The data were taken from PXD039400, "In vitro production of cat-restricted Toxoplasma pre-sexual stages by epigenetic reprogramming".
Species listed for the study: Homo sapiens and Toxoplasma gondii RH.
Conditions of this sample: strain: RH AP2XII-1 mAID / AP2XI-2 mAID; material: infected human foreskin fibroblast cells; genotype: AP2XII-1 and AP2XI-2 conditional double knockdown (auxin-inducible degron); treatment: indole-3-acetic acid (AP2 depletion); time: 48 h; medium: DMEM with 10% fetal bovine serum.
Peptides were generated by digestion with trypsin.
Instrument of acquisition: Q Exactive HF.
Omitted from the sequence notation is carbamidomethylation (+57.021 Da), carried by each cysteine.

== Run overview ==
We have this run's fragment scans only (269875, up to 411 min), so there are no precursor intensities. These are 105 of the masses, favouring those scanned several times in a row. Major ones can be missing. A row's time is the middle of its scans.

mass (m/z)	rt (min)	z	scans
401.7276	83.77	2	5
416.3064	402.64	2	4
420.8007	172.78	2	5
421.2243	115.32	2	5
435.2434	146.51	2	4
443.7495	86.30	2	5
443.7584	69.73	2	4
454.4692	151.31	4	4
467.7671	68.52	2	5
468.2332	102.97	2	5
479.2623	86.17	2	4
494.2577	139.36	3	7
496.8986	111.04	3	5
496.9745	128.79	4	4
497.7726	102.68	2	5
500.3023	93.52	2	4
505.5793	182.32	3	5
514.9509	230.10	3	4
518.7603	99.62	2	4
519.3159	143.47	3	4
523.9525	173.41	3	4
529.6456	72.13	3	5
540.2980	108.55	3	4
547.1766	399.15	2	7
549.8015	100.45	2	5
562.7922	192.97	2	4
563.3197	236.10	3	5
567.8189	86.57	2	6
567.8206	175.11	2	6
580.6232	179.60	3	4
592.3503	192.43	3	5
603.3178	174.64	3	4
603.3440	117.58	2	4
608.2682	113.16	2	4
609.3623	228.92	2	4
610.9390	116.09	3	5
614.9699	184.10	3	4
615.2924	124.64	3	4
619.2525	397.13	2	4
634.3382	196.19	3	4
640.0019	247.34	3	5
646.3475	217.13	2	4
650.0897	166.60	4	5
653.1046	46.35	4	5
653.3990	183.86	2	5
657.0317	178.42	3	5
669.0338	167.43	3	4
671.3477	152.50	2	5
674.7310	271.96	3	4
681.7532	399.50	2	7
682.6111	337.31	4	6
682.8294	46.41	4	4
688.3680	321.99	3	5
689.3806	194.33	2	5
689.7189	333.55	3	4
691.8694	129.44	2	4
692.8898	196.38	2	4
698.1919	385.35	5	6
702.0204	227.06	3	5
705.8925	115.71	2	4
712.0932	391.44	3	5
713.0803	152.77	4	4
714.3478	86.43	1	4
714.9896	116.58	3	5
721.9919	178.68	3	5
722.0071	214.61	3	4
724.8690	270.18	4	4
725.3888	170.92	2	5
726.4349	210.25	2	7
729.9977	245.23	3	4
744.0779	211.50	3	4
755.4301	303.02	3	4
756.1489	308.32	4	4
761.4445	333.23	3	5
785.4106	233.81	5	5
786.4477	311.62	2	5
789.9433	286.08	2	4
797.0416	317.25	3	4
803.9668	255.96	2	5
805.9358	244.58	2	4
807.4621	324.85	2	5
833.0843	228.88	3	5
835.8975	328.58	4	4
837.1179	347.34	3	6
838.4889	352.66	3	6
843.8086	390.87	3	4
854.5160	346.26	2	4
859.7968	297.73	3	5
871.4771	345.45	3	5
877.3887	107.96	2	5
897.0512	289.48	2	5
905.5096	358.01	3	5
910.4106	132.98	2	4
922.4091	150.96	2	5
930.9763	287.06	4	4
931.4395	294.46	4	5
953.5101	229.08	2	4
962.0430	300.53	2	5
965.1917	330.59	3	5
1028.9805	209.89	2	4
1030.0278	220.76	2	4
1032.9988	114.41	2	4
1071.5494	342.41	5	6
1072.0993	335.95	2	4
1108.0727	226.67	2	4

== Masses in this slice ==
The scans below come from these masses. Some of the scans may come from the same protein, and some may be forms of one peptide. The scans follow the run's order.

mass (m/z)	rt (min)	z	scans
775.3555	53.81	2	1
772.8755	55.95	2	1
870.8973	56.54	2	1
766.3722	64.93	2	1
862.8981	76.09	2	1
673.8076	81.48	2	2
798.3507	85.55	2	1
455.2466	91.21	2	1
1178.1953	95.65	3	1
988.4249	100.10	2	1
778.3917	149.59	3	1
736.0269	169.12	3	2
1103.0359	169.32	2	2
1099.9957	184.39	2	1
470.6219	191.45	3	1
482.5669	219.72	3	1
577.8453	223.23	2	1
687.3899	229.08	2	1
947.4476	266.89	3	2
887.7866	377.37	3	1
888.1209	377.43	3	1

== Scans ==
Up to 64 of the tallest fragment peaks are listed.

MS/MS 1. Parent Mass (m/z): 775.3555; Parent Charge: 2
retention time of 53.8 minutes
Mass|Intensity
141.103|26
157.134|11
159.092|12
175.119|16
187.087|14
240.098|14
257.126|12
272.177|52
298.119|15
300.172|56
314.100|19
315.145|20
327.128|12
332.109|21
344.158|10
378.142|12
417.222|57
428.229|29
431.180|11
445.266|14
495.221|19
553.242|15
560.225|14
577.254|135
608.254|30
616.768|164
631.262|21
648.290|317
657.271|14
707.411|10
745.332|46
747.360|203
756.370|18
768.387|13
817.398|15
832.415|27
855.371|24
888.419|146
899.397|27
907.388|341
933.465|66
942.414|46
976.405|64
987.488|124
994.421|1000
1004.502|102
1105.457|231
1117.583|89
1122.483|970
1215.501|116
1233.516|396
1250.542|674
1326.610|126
Leading candidate: LWQQSCVACGANR - confident
Protein: Putative eukaryotic initiation factor-2 beta (BN1205_061840, B9PW77, Toxoplasma gondii)
Assigned peaks:
175.119: y1
417.222: y4
577.254: y5
648.290: y6
747.360: y7
907.388: y8
994.421: y9
1122.483: y10
1250.542: y11
300.172: b2
428.229: b3
560.225: y5-NH3
631.262: y6-NH3
976.405: y9-H2O
1105.457: y10-NH3
1233.516: y11-NH3
616.768: y11-H2O²⁺
272.177: a2
257.126: internal QQ
315.145: internal WQ
344.158: internal QQS
159.092: immonium W

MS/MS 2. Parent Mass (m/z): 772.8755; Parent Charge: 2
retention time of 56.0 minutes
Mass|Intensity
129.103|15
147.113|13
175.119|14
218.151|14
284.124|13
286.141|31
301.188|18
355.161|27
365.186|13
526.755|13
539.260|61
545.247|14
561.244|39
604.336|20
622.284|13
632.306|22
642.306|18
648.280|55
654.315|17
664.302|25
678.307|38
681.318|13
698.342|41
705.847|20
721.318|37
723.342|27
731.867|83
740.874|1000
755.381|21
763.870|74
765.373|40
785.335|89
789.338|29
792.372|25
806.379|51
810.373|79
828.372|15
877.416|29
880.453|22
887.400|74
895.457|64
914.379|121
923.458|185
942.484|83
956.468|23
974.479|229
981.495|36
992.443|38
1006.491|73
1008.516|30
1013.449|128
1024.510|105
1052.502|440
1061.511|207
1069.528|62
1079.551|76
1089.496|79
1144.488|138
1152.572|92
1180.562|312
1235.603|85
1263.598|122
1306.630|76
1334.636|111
Leading candidate: DN[Ammonia-loss]GIRPSSLEQM[Oxidation]AK - likely
Protein: Trifunctional enzyme subunit beta, mitochondrial (HADHB, P55084, Homo sapiens), if the peptide is right
Assigned peaks:
147.113: y1
218.151: y2
365.186: y3
622.284: y5
1006.491: y9
539.260: b5
723.342: b7
810.373: b8
923.458: b9
1052.502: b10
526.755: b10²⁺
1180.562: b11
664.302: b12²⁺
129.103: y1-H2O
301.188: y3-CH4SO
942.484: y9-CH4SO
792.372: b8-H2O
1263.598: b12-CH4SO
1334.636: b13-CH4SO
1024.510: a10
1152.572: a11
740.874: parent-CH4SO²⁺
763.870: parent-H2O²⁺
642.306: internal PSSLEQ

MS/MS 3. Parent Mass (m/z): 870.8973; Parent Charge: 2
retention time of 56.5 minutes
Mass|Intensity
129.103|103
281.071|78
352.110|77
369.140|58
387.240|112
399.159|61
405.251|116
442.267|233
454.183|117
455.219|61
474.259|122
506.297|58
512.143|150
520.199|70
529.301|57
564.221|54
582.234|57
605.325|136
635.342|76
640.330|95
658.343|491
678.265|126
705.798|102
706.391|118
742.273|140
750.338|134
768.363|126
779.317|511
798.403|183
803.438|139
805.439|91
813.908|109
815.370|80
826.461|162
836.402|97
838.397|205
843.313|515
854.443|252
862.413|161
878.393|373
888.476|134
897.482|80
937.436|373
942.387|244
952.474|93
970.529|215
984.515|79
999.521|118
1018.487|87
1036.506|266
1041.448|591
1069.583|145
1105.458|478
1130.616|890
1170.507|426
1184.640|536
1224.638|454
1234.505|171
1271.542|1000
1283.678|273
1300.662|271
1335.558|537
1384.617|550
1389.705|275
Leading candidate: KYITEYVTCQM[Oxidation]CK via the M+1 peak - confident
Protein: Putative eukaryotic initiation factor-2 beta (BN1205_061840, B9PW77, Toxoplasma gondii)
Assigned peaks:
454.183: y3
582.234: y4
742.273: y5
843.313: y6
942.387: y7
1105.458: y8
1234.505: y9
1335.558: y10
405.251: b3
506.297: b4
635.342: b5
798.403: b6
897.482: b7
129.103: y1-H2O
779.317: y6-CH4SO
878.393: y7-CH4SO
1041.448: y8-CH4SO
1271.542: y10-CH4SO
387.240: b3-H2O
838.397: parent-CH4SO²⁺

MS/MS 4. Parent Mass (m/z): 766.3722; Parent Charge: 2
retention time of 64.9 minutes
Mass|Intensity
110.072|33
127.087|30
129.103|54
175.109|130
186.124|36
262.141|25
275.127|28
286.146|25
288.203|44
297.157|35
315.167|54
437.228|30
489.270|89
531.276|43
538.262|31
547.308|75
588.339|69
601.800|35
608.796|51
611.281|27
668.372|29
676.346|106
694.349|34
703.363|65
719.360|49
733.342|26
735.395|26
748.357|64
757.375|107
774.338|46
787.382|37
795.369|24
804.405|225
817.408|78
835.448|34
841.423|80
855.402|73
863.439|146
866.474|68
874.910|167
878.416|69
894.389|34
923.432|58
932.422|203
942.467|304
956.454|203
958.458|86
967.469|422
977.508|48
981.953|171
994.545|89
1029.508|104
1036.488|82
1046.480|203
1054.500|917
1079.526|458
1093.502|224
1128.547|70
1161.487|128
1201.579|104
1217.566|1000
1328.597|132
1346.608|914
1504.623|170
Leading candidate: GKEYSYQEMLQR - probable
Protein: Putative eukaryotic initiation factor-2 beta (BN1205_061840, B9PW77, Toxoplasma gondii)
Assigned peaks:
547.308: y4
676.346: y5
804.405: y6
967.469: y7
1054.500: y8
1217.566: y9
1346.608: y10
186.124: b2
315.167: b3
787.382: y6-NH3
1036.488: y8-H2O
1328.597: y10-H2O
297.157: b3-H2O

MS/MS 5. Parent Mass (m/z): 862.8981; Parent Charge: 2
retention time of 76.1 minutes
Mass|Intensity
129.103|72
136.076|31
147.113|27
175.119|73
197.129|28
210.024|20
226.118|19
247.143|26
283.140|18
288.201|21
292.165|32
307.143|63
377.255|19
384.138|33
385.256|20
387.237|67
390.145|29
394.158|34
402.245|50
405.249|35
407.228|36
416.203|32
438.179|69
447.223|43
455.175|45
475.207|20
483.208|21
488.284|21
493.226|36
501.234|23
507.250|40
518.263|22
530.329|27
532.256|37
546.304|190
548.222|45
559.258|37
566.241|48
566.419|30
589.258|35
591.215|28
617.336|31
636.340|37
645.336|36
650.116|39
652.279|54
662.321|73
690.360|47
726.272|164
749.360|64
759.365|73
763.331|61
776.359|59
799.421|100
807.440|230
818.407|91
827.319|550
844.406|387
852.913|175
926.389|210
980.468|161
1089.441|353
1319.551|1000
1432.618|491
Leading candidate: KYITEYVTCQMCK via the M+1 peak - confident
Protein: Putative eukaryotic initiation factor-2 beta (BN1205_061840, B9PW77, Toxoplasma gondii)
Assigned peaks:
147.113: y1
307.143: y2
438.179: y3
566.241: y4
726.272: y5
827.319: y6
926.389: y7
1089.441: y8
1319.551: y10
1432.618: y11
292.165: b2
405.249: b3
129.103: y1-H2O
387.237: b3-H2O
488.284: b4-H2O
617.336: b5-H2O
377.255: a3
390.145: internal TCQ
394.158: internal TEY
493.226: internal TEYV
136.076: immonium Y

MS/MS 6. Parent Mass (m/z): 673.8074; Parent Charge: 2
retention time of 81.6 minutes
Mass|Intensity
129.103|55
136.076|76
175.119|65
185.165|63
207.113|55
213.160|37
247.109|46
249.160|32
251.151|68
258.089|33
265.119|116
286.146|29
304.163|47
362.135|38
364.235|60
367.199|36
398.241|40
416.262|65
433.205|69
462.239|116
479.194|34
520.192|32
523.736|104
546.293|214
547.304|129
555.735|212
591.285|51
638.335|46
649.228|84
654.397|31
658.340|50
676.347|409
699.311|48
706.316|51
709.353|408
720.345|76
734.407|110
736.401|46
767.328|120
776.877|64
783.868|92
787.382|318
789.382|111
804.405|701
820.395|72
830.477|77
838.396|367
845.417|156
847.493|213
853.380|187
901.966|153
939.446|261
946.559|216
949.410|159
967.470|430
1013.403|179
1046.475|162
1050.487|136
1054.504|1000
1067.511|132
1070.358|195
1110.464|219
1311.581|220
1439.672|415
Relative to scan 4, the neutral mass is about 185.13 Da lighter. Shared peaks include that scan's y4, y5, y6, y7 and y8.
Leading candidate: EYSYQEMLQR - confident
Protein: Putative eukaryotic initiation factor-2 beta (BN1205_061840, B9PW77, Toxoplasma gondii)
Assigned peaks:
175.119: y1
416.262: y3
547.304: y4
676.347: y5
804.405: y6
967.470: y7
1054.504: y8
658.340: y5-H2O
787.382: y6-NH3
362.135: b3-H2O
265.119: a2
136.076: immonium Y

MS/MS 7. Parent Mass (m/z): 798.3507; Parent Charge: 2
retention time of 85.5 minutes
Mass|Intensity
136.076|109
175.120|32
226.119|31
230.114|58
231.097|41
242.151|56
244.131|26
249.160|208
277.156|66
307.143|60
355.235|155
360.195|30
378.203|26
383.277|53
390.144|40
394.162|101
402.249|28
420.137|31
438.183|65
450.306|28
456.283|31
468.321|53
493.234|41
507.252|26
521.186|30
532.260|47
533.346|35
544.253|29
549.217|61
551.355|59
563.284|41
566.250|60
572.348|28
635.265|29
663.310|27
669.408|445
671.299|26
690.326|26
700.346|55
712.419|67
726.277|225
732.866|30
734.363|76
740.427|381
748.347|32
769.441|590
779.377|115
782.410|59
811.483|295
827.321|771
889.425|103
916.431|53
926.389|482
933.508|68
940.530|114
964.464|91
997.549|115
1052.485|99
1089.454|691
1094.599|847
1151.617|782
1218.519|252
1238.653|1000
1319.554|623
Leading candidate: YITEYVTCQMCK - confident
Protein: Putative eukaryotic initiation factor-2 beta (BN1205_061840, B9PW77, Toxoplasma gondii)
Assigned peaks:
307.143: y2
438.183: y3
566.250: y4
726.277: y5
827.321: y6
926.389: y7
1089.454: y8
1218.519: y9
1319.554: y10
277.156: b2
378.203: b3
507.252: b4
549.217: y4-NH3
360.195: b3-H2O
249.160: a2
390.144: internal TCQ
394.162: internal TEY
420.137: internal CQM
493.234: internal TEYV
521.186: internal TCQM
136.076: immonium Y

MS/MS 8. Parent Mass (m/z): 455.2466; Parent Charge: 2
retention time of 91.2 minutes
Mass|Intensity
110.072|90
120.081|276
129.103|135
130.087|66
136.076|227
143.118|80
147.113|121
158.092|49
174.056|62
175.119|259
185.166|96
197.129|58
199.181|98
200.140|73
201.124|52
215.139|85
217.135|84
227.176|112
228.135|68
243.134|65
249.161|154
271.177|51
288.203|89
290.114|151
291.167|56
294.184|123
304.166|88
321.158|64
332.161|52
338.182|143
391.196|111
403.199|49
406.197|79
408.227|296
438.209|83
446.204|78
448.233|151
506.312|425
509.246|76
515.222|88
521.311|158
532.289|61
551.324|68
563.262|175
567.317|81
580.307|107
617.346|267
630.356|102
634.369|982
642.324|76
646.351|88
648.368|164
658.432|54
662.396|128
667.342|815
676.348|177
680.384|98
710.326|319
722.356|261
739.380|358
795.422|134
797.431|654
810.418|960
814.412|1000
Leading candidate: VAW[Dioxidation]INFK - probable
Protein: Putative eukaryotic initiation factor-2 beta (BN1205_061840, B9PW77, Toxoplasma gondii)
Assigned peaks:
147.113: y1
294.184: y2
408.227: y3
521.311: y4
739.380: y5
810.418: y6
129.103: y1-H2O
130.087: y1-NH3
391.196: y3-NH3
722.356: y5-NH3
143.118: a2
403.199: internal AW[Dioxidation]I
446.204: internal W[Dioxidation]IN
120.081: immonium F

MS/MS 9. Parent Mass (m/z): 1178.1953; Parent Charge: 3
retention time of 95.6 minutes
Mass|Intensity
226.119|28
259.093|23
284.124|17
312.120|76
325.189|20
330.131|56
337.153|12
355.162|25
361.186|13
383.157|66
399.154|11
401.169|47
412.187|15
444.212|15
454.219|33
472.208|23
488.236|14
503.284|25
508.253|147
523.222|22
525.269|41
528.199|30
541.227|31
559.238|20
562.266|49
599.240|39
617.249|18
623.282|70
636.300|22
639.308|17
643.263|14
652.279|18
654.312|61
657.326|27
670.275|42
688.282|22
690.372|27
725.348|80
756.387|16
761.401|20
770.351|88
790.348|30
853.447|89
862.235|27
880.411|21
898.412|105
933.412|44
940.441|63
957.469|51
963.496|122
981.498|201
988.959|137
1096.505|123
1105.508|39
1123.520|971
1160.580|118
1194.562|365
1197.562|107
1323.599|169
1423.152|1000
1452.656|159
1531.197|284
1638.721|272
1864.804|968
Leading candidate: EEAAASEPQVEAEAKQPEGEEEAPQQFDFGER - confident
Protein: Putative eukaryotic initiation factor-2 beta (BN1205_061840, B9PW77, Toxoplasma gondii)
Assigned peaks:
361.186: y3
508.253: y4
623.282: y5
770.351: y6
898.412: y7
1123.520: y9
562.266: y9²⁺
1194.562: y10
1323.599: y11
1452.656: y12
1638.721: y14
1864.804: y16
1096.505: y19²⁺
1423.152: y25²⁺
1531.197: y27²⁺
259.093: b2
330.131: b3
401.169: b4
472.208: b5
559.238: b6
688.282: b7
1105.508: b21²⁺
880.411: y7-H2O
312.120: b3-H2O
383.157: b4-H2O
541.227: b6-H2O
670.275: b7-H2O
444.212: a5
226.119: internal PQ
284.124: internal PEG
325.189: internal PQV
337.153: internal EPQ-H2O
355.162: internal EPQ
412.187: internal QPEG
525.269: internal PQVEA
654.312: internal PQVEAE

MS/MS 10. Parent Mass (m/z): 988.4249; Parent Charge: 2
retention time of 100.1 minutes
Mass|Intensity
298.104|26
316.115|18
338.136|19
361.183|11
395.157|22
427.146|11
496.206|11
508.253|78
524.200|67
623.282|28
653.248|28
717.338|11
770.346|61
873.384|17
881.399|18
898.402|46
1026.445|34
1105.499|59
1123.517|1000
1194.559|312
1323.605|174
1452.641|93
Against scan 9, the neutral mass is about 1556.73 Da lighter. The peaks in common include that scan's y4, y5, y6, y7, y9, y10, y11 and y12.
Leading candidate: [Gln->pyro-Glu]-QPEGEEEAPQQFDFGER - confident
Protein: Putative eukaryotic initiation factor-2 beta (BN1205_061840, B9PW77, Toxoplasma gondii)
Assigned peaks:
361.183: y3
508.253: y4
623.282: y5
770.346: y6
898.402: y7
1123.517: y9
1194.559: y10
1323.605: y11
1452.641: y12
338.136: b3
395.157: b4
524.200: b5
653.248: b6
1105.499: y9-H2O
496.206: a5
298.104: internal EGE-H2O
316.115: internal EGE

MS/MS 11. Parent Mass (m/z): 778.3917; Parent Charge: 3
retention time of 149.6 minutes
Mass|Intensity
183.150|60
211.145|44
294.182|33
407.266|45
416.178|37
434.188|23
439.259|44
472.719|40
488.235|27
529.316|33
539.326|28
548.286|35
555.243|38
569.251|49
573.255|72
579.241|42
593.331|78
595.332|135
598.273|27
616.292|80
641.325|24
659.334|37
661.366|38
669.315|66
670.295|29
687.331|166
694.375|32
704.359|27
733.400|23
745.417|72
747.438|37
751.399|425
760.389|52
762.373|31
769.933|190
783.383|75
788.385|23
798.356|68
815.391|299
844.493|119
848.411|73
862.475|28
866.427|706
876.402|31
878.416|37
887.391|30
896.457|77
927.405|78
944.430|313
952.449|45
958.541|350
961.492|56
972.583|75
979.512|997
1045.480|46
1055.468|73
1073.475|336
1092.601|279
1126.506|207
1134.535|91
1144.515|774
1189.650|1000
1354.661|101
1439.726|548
Leading candidate: KETEQAQEEAPIIDGTGELFK - confident
Protein: Putative eukaryotic initiation factor-2 beta (BN1205_061840, B9PW77, Toxoplasma gondii)
Assigned peaks:
294.182: y2
407.266: y3
593.331: y5
694.375: y6
751.399: y7
866.427: y8
979.512: y9
1092.601: y10
1189.650: y11
595.332: y11²⁺
488.235: b4
616.292: b5
687.331: b6
815.391: b7
944.430: b8
472.719: b8²⁺
1073.475: b9
1144.515: b10
1354.661: b12
848.411: y8-H2O
961.492: y9-H2O
669.315: b6-H2O
927.405: b8-NH3
1055.468: b9-H2O
1126.506: b10-H2O
659.334: a6
1045.480: a9
183.150: internal PI-CO
211.145: internal PI
439.259: internal PIID

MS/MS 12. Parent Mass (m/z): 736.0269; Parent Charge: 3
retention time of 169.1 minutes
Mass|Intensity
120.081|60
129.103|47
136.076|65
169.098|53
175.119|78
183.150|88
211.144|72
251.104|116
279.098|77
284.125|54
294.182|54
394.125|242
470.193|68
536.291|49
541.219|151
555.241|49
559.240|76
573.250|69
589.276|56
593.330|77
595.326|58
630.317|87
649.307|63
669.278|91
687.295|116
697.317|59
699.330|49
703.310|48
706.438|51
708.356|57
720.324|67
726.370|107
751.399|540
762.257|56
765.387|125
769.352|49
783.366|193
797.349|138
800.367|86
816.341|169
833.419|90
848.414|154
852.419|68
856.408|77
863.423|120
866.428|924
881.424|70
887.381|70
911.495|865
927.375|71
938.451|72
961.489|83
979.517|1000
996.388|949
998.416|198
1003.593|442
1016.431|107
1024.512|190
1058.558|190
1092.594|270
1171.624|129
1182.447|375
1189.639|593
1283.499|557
Leading candidate: ETEQAQEEAPIIDGTGELFK via the M+1 peak - confident
Protein: Putative eukaryotic initiation factor-2 beta (BN1205_061840, B9PW77, Toxoplasma gondii)
Assigned peaks:
294.182: y2
593.330: y5
751.399: y7
866.428: y8
979.517: y9
1092.594: y10
1189.639: y11
595.326: y11²⁺
559.240: b5
687.295: b6
816.341: b7
1016.431: b9
129.103: y1-H2O
848.414: y8-H2O
961.489: y9-H2O
1171.624: y11-H2O
470.193: b4-H2O
541.219: b5-H2O
669.278: b6-H2O
927.375: b8-H2O
998.416: b9-H2O
169.098: internal AP
183.150: internal PI-CO
211.144: internal PI
120.081: immonium F

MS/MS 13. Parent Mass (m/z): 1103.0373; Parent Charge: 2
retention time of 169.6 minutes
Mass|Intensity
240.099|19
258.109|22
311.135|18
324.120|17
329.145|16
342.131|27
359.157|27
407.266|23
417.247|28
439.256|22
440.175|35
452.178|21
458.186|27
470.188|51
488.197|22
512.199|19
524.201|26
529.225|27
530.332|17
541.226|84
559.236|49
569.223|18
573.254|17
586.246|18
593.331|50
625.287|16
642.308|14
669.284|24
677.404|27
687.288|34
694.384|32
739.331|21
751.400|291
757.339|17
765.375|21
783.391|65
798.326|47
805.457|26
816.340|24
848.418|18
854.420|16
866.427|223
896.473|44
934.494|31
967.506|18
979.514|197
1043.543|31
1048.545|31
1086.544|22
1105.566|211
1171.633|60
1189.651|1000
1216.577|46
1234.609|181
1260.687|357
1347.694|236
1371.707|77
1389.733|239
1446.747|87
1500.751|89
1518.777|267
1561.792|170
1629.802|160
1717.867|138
Relative to scan 11, this peptide measures about 128.09 Da lighter. The peaks in common include scan 11's y3, y5, y6, y7, y8, y9 and y11. Moved by the same mass: that scan's b5 to 488.197 (b4 here), b6 to 559.236 (b5 here), b8 to 816.340 (b7 here).
Leading candidate: ETEQAQEEAPIIDGTGELFK - confident
Protein: Putative eukaryotic initiation factor-2 beta (BN1205_061840, B9PW77, Toxoplasma gondii)
Assigned peaks:
407.266: y3
593.331: y5
694.384: y6
751.400: y7
866.427: y8
979.514: y9
1189.651: y11
1260.687: y12
1389.733: y13
1518.777: y14
1717.867: y16
488.197: b4
559.236: b5
816.340: b7
848.418: y8-H2O
1171.633: y11-H2O
1371.707: y13-H2O
1500.751: y14-H2O
1629.802: y15-NH3
342.131: b3-H2O
470.188: b4-H2O
541.226: b5-H2O
669.284: b6-H2O
798.326: b7-H2O
240.099: internal EQ-H2O
258.109: internal EQ
311.135: internal EQA-H2O
329.145: internal EQA
359.157: internal TEQ
439.256: internal PIID
458.186: internal AQEE

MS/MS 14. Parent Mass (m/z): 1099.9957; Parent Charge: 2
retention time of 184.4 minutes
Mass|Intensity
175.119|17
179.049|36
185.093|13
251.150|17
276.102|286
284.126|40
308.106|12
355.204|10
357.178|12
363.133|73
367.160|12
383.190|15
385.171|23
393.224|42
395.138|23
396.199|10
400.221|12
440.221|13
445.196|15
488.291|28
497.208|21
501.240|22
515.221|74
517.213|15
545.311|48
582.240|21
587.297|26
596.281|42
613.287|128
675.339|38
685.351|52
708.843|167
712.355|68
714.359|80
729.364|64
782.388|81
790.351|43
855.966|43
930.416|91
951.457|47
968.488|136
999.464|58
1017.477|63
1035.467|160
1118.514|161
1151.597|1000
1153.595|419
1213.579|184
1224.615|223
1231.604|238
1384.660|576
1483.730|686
Leading candidate: unidentified

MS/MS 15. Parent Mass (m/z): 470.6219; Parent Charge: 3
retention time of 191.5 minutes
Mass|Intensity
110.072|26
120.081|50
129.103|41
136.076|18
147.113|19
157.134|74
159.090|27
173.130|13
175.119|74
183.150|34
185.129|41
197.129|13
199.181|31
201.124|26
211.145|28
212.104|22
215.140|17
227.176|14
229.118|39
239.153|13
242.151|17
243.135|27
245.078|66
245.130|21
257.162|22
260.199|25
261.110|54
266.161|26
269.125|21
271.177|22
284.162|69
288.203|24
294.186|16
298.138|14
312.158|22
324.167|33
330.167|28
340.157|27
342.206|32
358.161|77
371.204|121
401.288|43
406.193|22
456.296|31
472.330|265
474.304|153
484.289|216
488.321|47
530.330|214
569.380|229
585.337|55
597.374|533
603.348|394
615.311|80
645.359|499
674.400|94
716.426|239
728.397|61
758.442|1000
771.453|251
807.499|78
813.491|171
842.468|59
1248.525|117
Leading candidate: VRDLLPIESLVR - confident
Protein: Uncharacterized protein (BN1205_063950, B9Q6Z3, Toxoplasma gondii)
Assigned peaks:
175.119: y1
474.304: y4
603.348: y5
716.426: y6
813.491: y7
371.204: b3
484.289: b4
597.374: b5
257.162: y2-NH3
456.296: y4-H2O
585.337: y5-H2O
239.153: b2-NH3
569.380: a5
312.158: internal IES-H2O
330.167: internal IES
342.206: internal DLL

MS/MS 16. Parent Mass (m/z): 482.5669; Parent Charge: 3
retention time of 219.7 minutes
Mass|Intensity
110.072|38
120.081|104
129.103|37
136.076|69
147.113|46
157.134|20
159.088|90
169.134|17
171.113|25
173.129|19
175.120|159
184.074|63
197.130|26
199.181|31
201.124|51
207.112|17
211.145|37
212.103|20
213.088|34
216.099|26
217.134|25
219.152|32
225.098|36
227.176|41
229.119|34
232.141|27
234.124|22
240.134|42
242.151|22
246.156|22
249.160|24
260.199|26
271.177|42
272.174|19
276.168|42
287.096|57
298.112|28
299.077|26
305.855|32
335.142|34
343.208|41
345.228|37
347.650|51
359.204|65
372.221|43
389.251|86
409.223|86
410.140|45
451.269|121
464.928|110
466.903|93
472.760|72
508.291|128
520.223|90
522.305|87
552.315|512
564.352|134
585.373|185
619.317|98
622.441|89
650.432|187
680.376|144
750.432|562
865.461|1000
Leading candidate: unidentified

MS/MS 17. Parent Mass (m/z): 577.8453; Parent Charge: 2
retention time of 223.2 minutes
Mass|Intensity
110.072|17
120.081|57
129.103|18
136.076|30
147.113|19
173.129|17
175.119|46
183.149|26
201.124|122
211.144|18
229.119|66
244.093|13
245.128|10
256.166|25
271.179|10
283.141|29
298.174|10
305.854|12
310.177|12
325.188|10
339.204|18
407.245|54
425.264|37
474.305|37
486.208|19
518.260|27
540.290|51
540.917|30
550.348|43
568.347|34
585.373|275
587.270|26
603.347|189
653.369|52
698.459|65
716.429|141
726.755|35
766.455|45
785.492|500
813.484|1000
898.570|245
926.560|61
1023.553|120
Relative to scan 15, this peptide measures about 255.17 Da lighter. Recurring here: scan 15's y1, y4, y5, y6 and y7. Moved by the same mass: that scan's b4 to 229.119 (b2 here).
Leading candidate: DLLPIESLVR - confident
Protein: Uncharacterized protein (BN1205_063950, B9Q6Z3, Toxoplasma gondii)
Assigned peaks:
175.119: y1
474.305: y4
603.347: y5
716.429: y6
813.484: y7
407.245: y7²⁺
229.119: b2
201.124: a2
183.149: internal LP-CO
211.144: internal LP

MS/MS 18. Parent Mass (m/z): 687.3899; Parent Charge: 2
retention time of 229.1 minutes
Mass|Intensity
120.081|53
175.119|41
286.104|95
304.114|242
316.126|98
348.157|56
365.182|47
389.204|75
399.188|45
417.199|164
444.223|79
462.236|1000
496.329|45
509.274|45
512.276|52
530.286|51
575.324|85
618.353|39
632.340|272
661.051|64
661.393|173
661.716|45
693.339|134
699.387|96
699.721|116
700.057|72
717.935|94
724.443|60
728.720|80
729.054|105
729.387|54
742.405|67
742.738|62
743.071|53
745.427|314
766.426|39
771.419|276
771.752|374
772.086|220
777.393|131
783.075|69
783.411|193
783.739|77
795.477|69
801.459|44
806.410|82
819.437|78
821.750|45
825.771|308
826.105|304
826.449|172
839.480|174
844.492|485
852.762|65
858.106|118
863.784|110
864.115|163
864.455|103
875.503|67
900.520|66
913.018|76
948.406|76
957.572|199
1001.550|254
Leading candidate: TSDLIVLGLPW[Dioxidation]K - probable
Protein: TAR DNA-binding protein 43 (TARDBP, Q13148, Homo sapiens)
Assigned peaks:
365.182: y2
462.236: y3
575.324: y4
632.340: y5
745.427: y6
844.492: y7
957.572: y8
304.114: b3
417.199: b4
530.286: b5
348.157: y2-NH3
444.223: y3-H2O
286.104: b3-H2O
399.188: b4-H2O
512.276: b5-H2O
389.204: a4

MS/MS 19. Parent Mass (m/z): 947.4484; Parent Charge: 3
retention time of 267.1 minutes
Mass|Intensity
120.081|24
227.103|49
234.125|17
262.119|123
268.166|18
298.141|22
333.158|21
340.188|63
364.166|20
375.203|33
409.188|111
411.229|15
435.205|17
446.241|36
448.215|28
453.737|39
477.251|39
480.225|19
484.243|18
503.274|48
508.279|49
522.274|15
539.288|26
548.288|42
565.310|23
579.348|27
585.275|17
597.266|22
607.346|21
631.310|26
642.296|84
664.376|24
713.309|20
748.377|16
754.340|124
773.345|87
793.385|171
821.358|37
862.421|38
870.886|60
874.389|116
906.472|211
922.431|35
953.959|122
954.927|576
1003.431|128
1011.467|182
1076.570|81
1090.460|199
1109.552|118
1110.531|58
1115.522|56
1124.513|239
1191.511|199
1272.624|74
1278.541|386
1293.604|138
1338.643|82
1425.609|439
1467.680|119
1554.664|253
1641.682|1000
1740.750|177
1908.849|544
Leading candidate: FNFLAPELPAVSEFSTSETMGHSADR - confident
Protein: Trifunctional enzyme subunit beta, mitochondrial (HADHB, P55084, Homo sapiens)
Assigned peaks:
448.215: y4
585.275: y5
642.296: y6
773.345: y7
874.389: y8
1003.431: y9
1090.460: y10
1191.511: y11
1278.541: y12
1425.609: y13
713.309: y13²⁺
1554.664: y14
1641.682: y15
1740.750: y16
870.886: y16²⁺
1908.849: y18
954.927: y18²⁺
1011.467: y19²⁺
1124.513: y21²⁺
262.119: b2
409.188: b3
522.274: b4
1115.522: y21-H2O²⁺
234.125: a2
227.103: internal PE
268.166: internal PAV
298.141: internal APE
340.188: internal PEL
375.203: internal NFL
446.241: internal NFLA
484.243: internal PAVSE
508.279: internal PELPA
607.346: internal PELPAV
631.310: internal PAVSEF
120.081: immonium F
Another precursor seems to contribute: VHSEGSPVIVAVVNSSPTDPQTIEDSMNFVDNLKR, 4+, precursor 946.23. Ions: b6 597.266, b8 793.385, b9 906.472, b11 1076.570, y11 1338.643

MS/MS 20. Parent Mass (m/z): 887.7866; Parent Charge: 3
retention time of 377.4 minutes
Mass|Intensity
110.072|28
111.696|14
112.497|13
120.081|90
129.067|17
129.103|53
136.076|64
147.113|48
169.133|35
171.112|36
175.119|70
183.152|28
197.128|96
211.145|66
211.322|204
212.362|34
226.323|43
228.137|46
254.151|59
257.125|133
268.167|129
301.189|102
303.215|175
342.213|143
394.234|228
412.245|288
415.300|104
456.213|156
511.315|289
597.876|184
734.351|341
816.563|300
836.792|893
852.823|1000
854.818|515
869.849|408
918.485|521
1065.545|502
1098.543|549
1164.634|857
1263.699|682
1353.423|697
Leading candidate: GAAGLPTEQLADLMEVFALCVGDKR - probable
Protein: Uncharacterized protein (BN1205_063950, B9Q6Z3, Toxoplasma gondii)
Assigned peaks:
175.119: y1
303.215: y2
918.485: y8
1065.545: y9
1164.634: y10
129.067: b2
257.125: b4
268.167: internal GLP
456.213: internal PTEQ
120.081: immonium F

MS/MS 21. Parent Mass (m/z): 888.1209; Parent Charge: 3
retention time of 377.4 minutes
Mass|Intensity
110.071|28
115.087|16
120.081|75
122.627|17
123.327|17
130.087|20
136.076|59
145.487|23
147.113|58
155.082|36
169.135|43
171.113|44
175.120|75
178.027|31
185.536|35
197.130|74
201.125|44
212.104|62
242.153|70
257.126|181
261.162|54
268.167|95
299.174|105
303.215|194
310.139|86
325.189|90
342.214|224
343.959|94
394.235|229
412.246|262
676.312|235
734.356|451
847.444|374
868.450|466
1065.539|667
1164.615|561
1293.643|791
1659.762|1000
Leading candidate: GAAGLPTEQLADLMEVFALCVGDKR via the M+1 peak - probable
Protein: Uncharacterized protein (BN1205_063950, B9Q6Z3, Toxoplasma gondii)
Assigned peaks:
175.120: y1
303.215: y2
734.356: y6
847.444: y7
1065.539: y9
1164.615: y10
1293.643: y11
257.126: b4
171.113: internal GL
268.167: internal GLP
120.081: immonium F

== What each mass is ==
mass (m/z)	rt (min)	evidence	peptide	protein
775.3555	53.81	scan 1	LWQQSCVACGANR	Putative eukaryotic initiation factor-2 beta (B9PW77)
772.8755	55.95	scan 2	DN[Ammonia-loss]GIRPSSLEQM[Oxidation]AK (uncertain)	HADHB, if the peptide is right
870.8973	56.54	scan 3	KYITEYVTCQM[Oxidation]CK via the M+1 peak	Putative eukaryotic initiation factor-2 beta (B9PW77)
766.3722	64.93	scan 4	GKEYSYQEMLQR	Putative eukaryotic initiation factor-2 beta (B9PW77)
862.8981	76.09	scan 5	KYITEYVTCQMCK via the M+1 peak	Putative eukaryotic initiation factor-2 beta (B9PW77)
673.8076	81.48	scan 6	EYSYQEMLQR	Putative eukaryotic initiation factor-2 beta (B9PW77)
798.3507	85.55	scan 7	YITEYVTCQMCK	Putative eukaryotic initiation factor-2 beta (B9PW77)
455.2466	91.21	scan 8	VAW[Dioxidation]INFK	Putative eukaryotic initiation factor-2 beta (B9PW77)
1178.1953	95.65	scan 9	EEAAASEPQVEAEAKQPEGEEEAPQQFDFGER	Putative eukaryotic initiation factor-2 beta (B9PW77)
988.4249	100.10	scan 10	[Gln->pyro-Glu]-QPEGEEEAPQQFDFGER	Putative eukaryotic initiation factor-2 beta (B9PW77)
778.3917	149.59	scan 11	KETEQAQEEAPIIDGTGELFK	Putative eukaryotic initiation factor-2 beta (B9PW77)
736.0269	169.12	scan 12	ETEQAQEEAPIIDGTGELFK via the M+1 peak	Putative eukaryotic initiation factor-2 beta (B9PW77)
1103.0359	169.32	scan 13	ETEQAQEEAPIIDGTGELFK	Putative eukaryotic initiation factor-2 beta (B9PW77)
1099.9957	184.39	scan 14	no label	-
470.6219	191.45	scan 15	VRDLLPIESLVR	Uncharacterized protein (B9Q6Z3)
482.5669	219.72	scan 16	no label	-
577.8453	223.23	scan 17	DLLPIESLVR	Uncharacterized protein (B9Q6Z3)
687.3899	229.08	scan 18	TSDLIVLGLPW[Dioxidation]K	TARDBP
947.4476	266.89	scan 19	FNFLAPELPAVSEFSTSETMGHSADR	HADHB
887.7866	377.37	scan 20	GAAGLPTEQLADLMEVFALCVGDKR	Uncharacterized protein (B9Q6Z3)
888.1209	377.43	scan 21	GAAGLPTEQLADLMEVFALCVGDKR via the M+1 peak	Uncharacterized protein (B9Q6Z3)

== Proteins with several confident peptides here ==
- Scans 1, 3, 4, 5, 6, 7, 8, 9, 10, 11, 12 and 13: 10 peptides of Putative eukaryotic initiation factor-2 beta (BN1205_061840, B9PW77, Toxoplasma gondii). These scans cover residues 8-39, 48-68, 70-81, 114-120, 170-182 and 196-208 of its 231 residues.
- Scans 15, 17, 20 and 21: 3 peptides of Uncharacterized protein (BN1205_063950, B9Q6Z3, Toxoplasma gondii). These scans cover residues 411-422 and 998-1022 of its 1112 residues.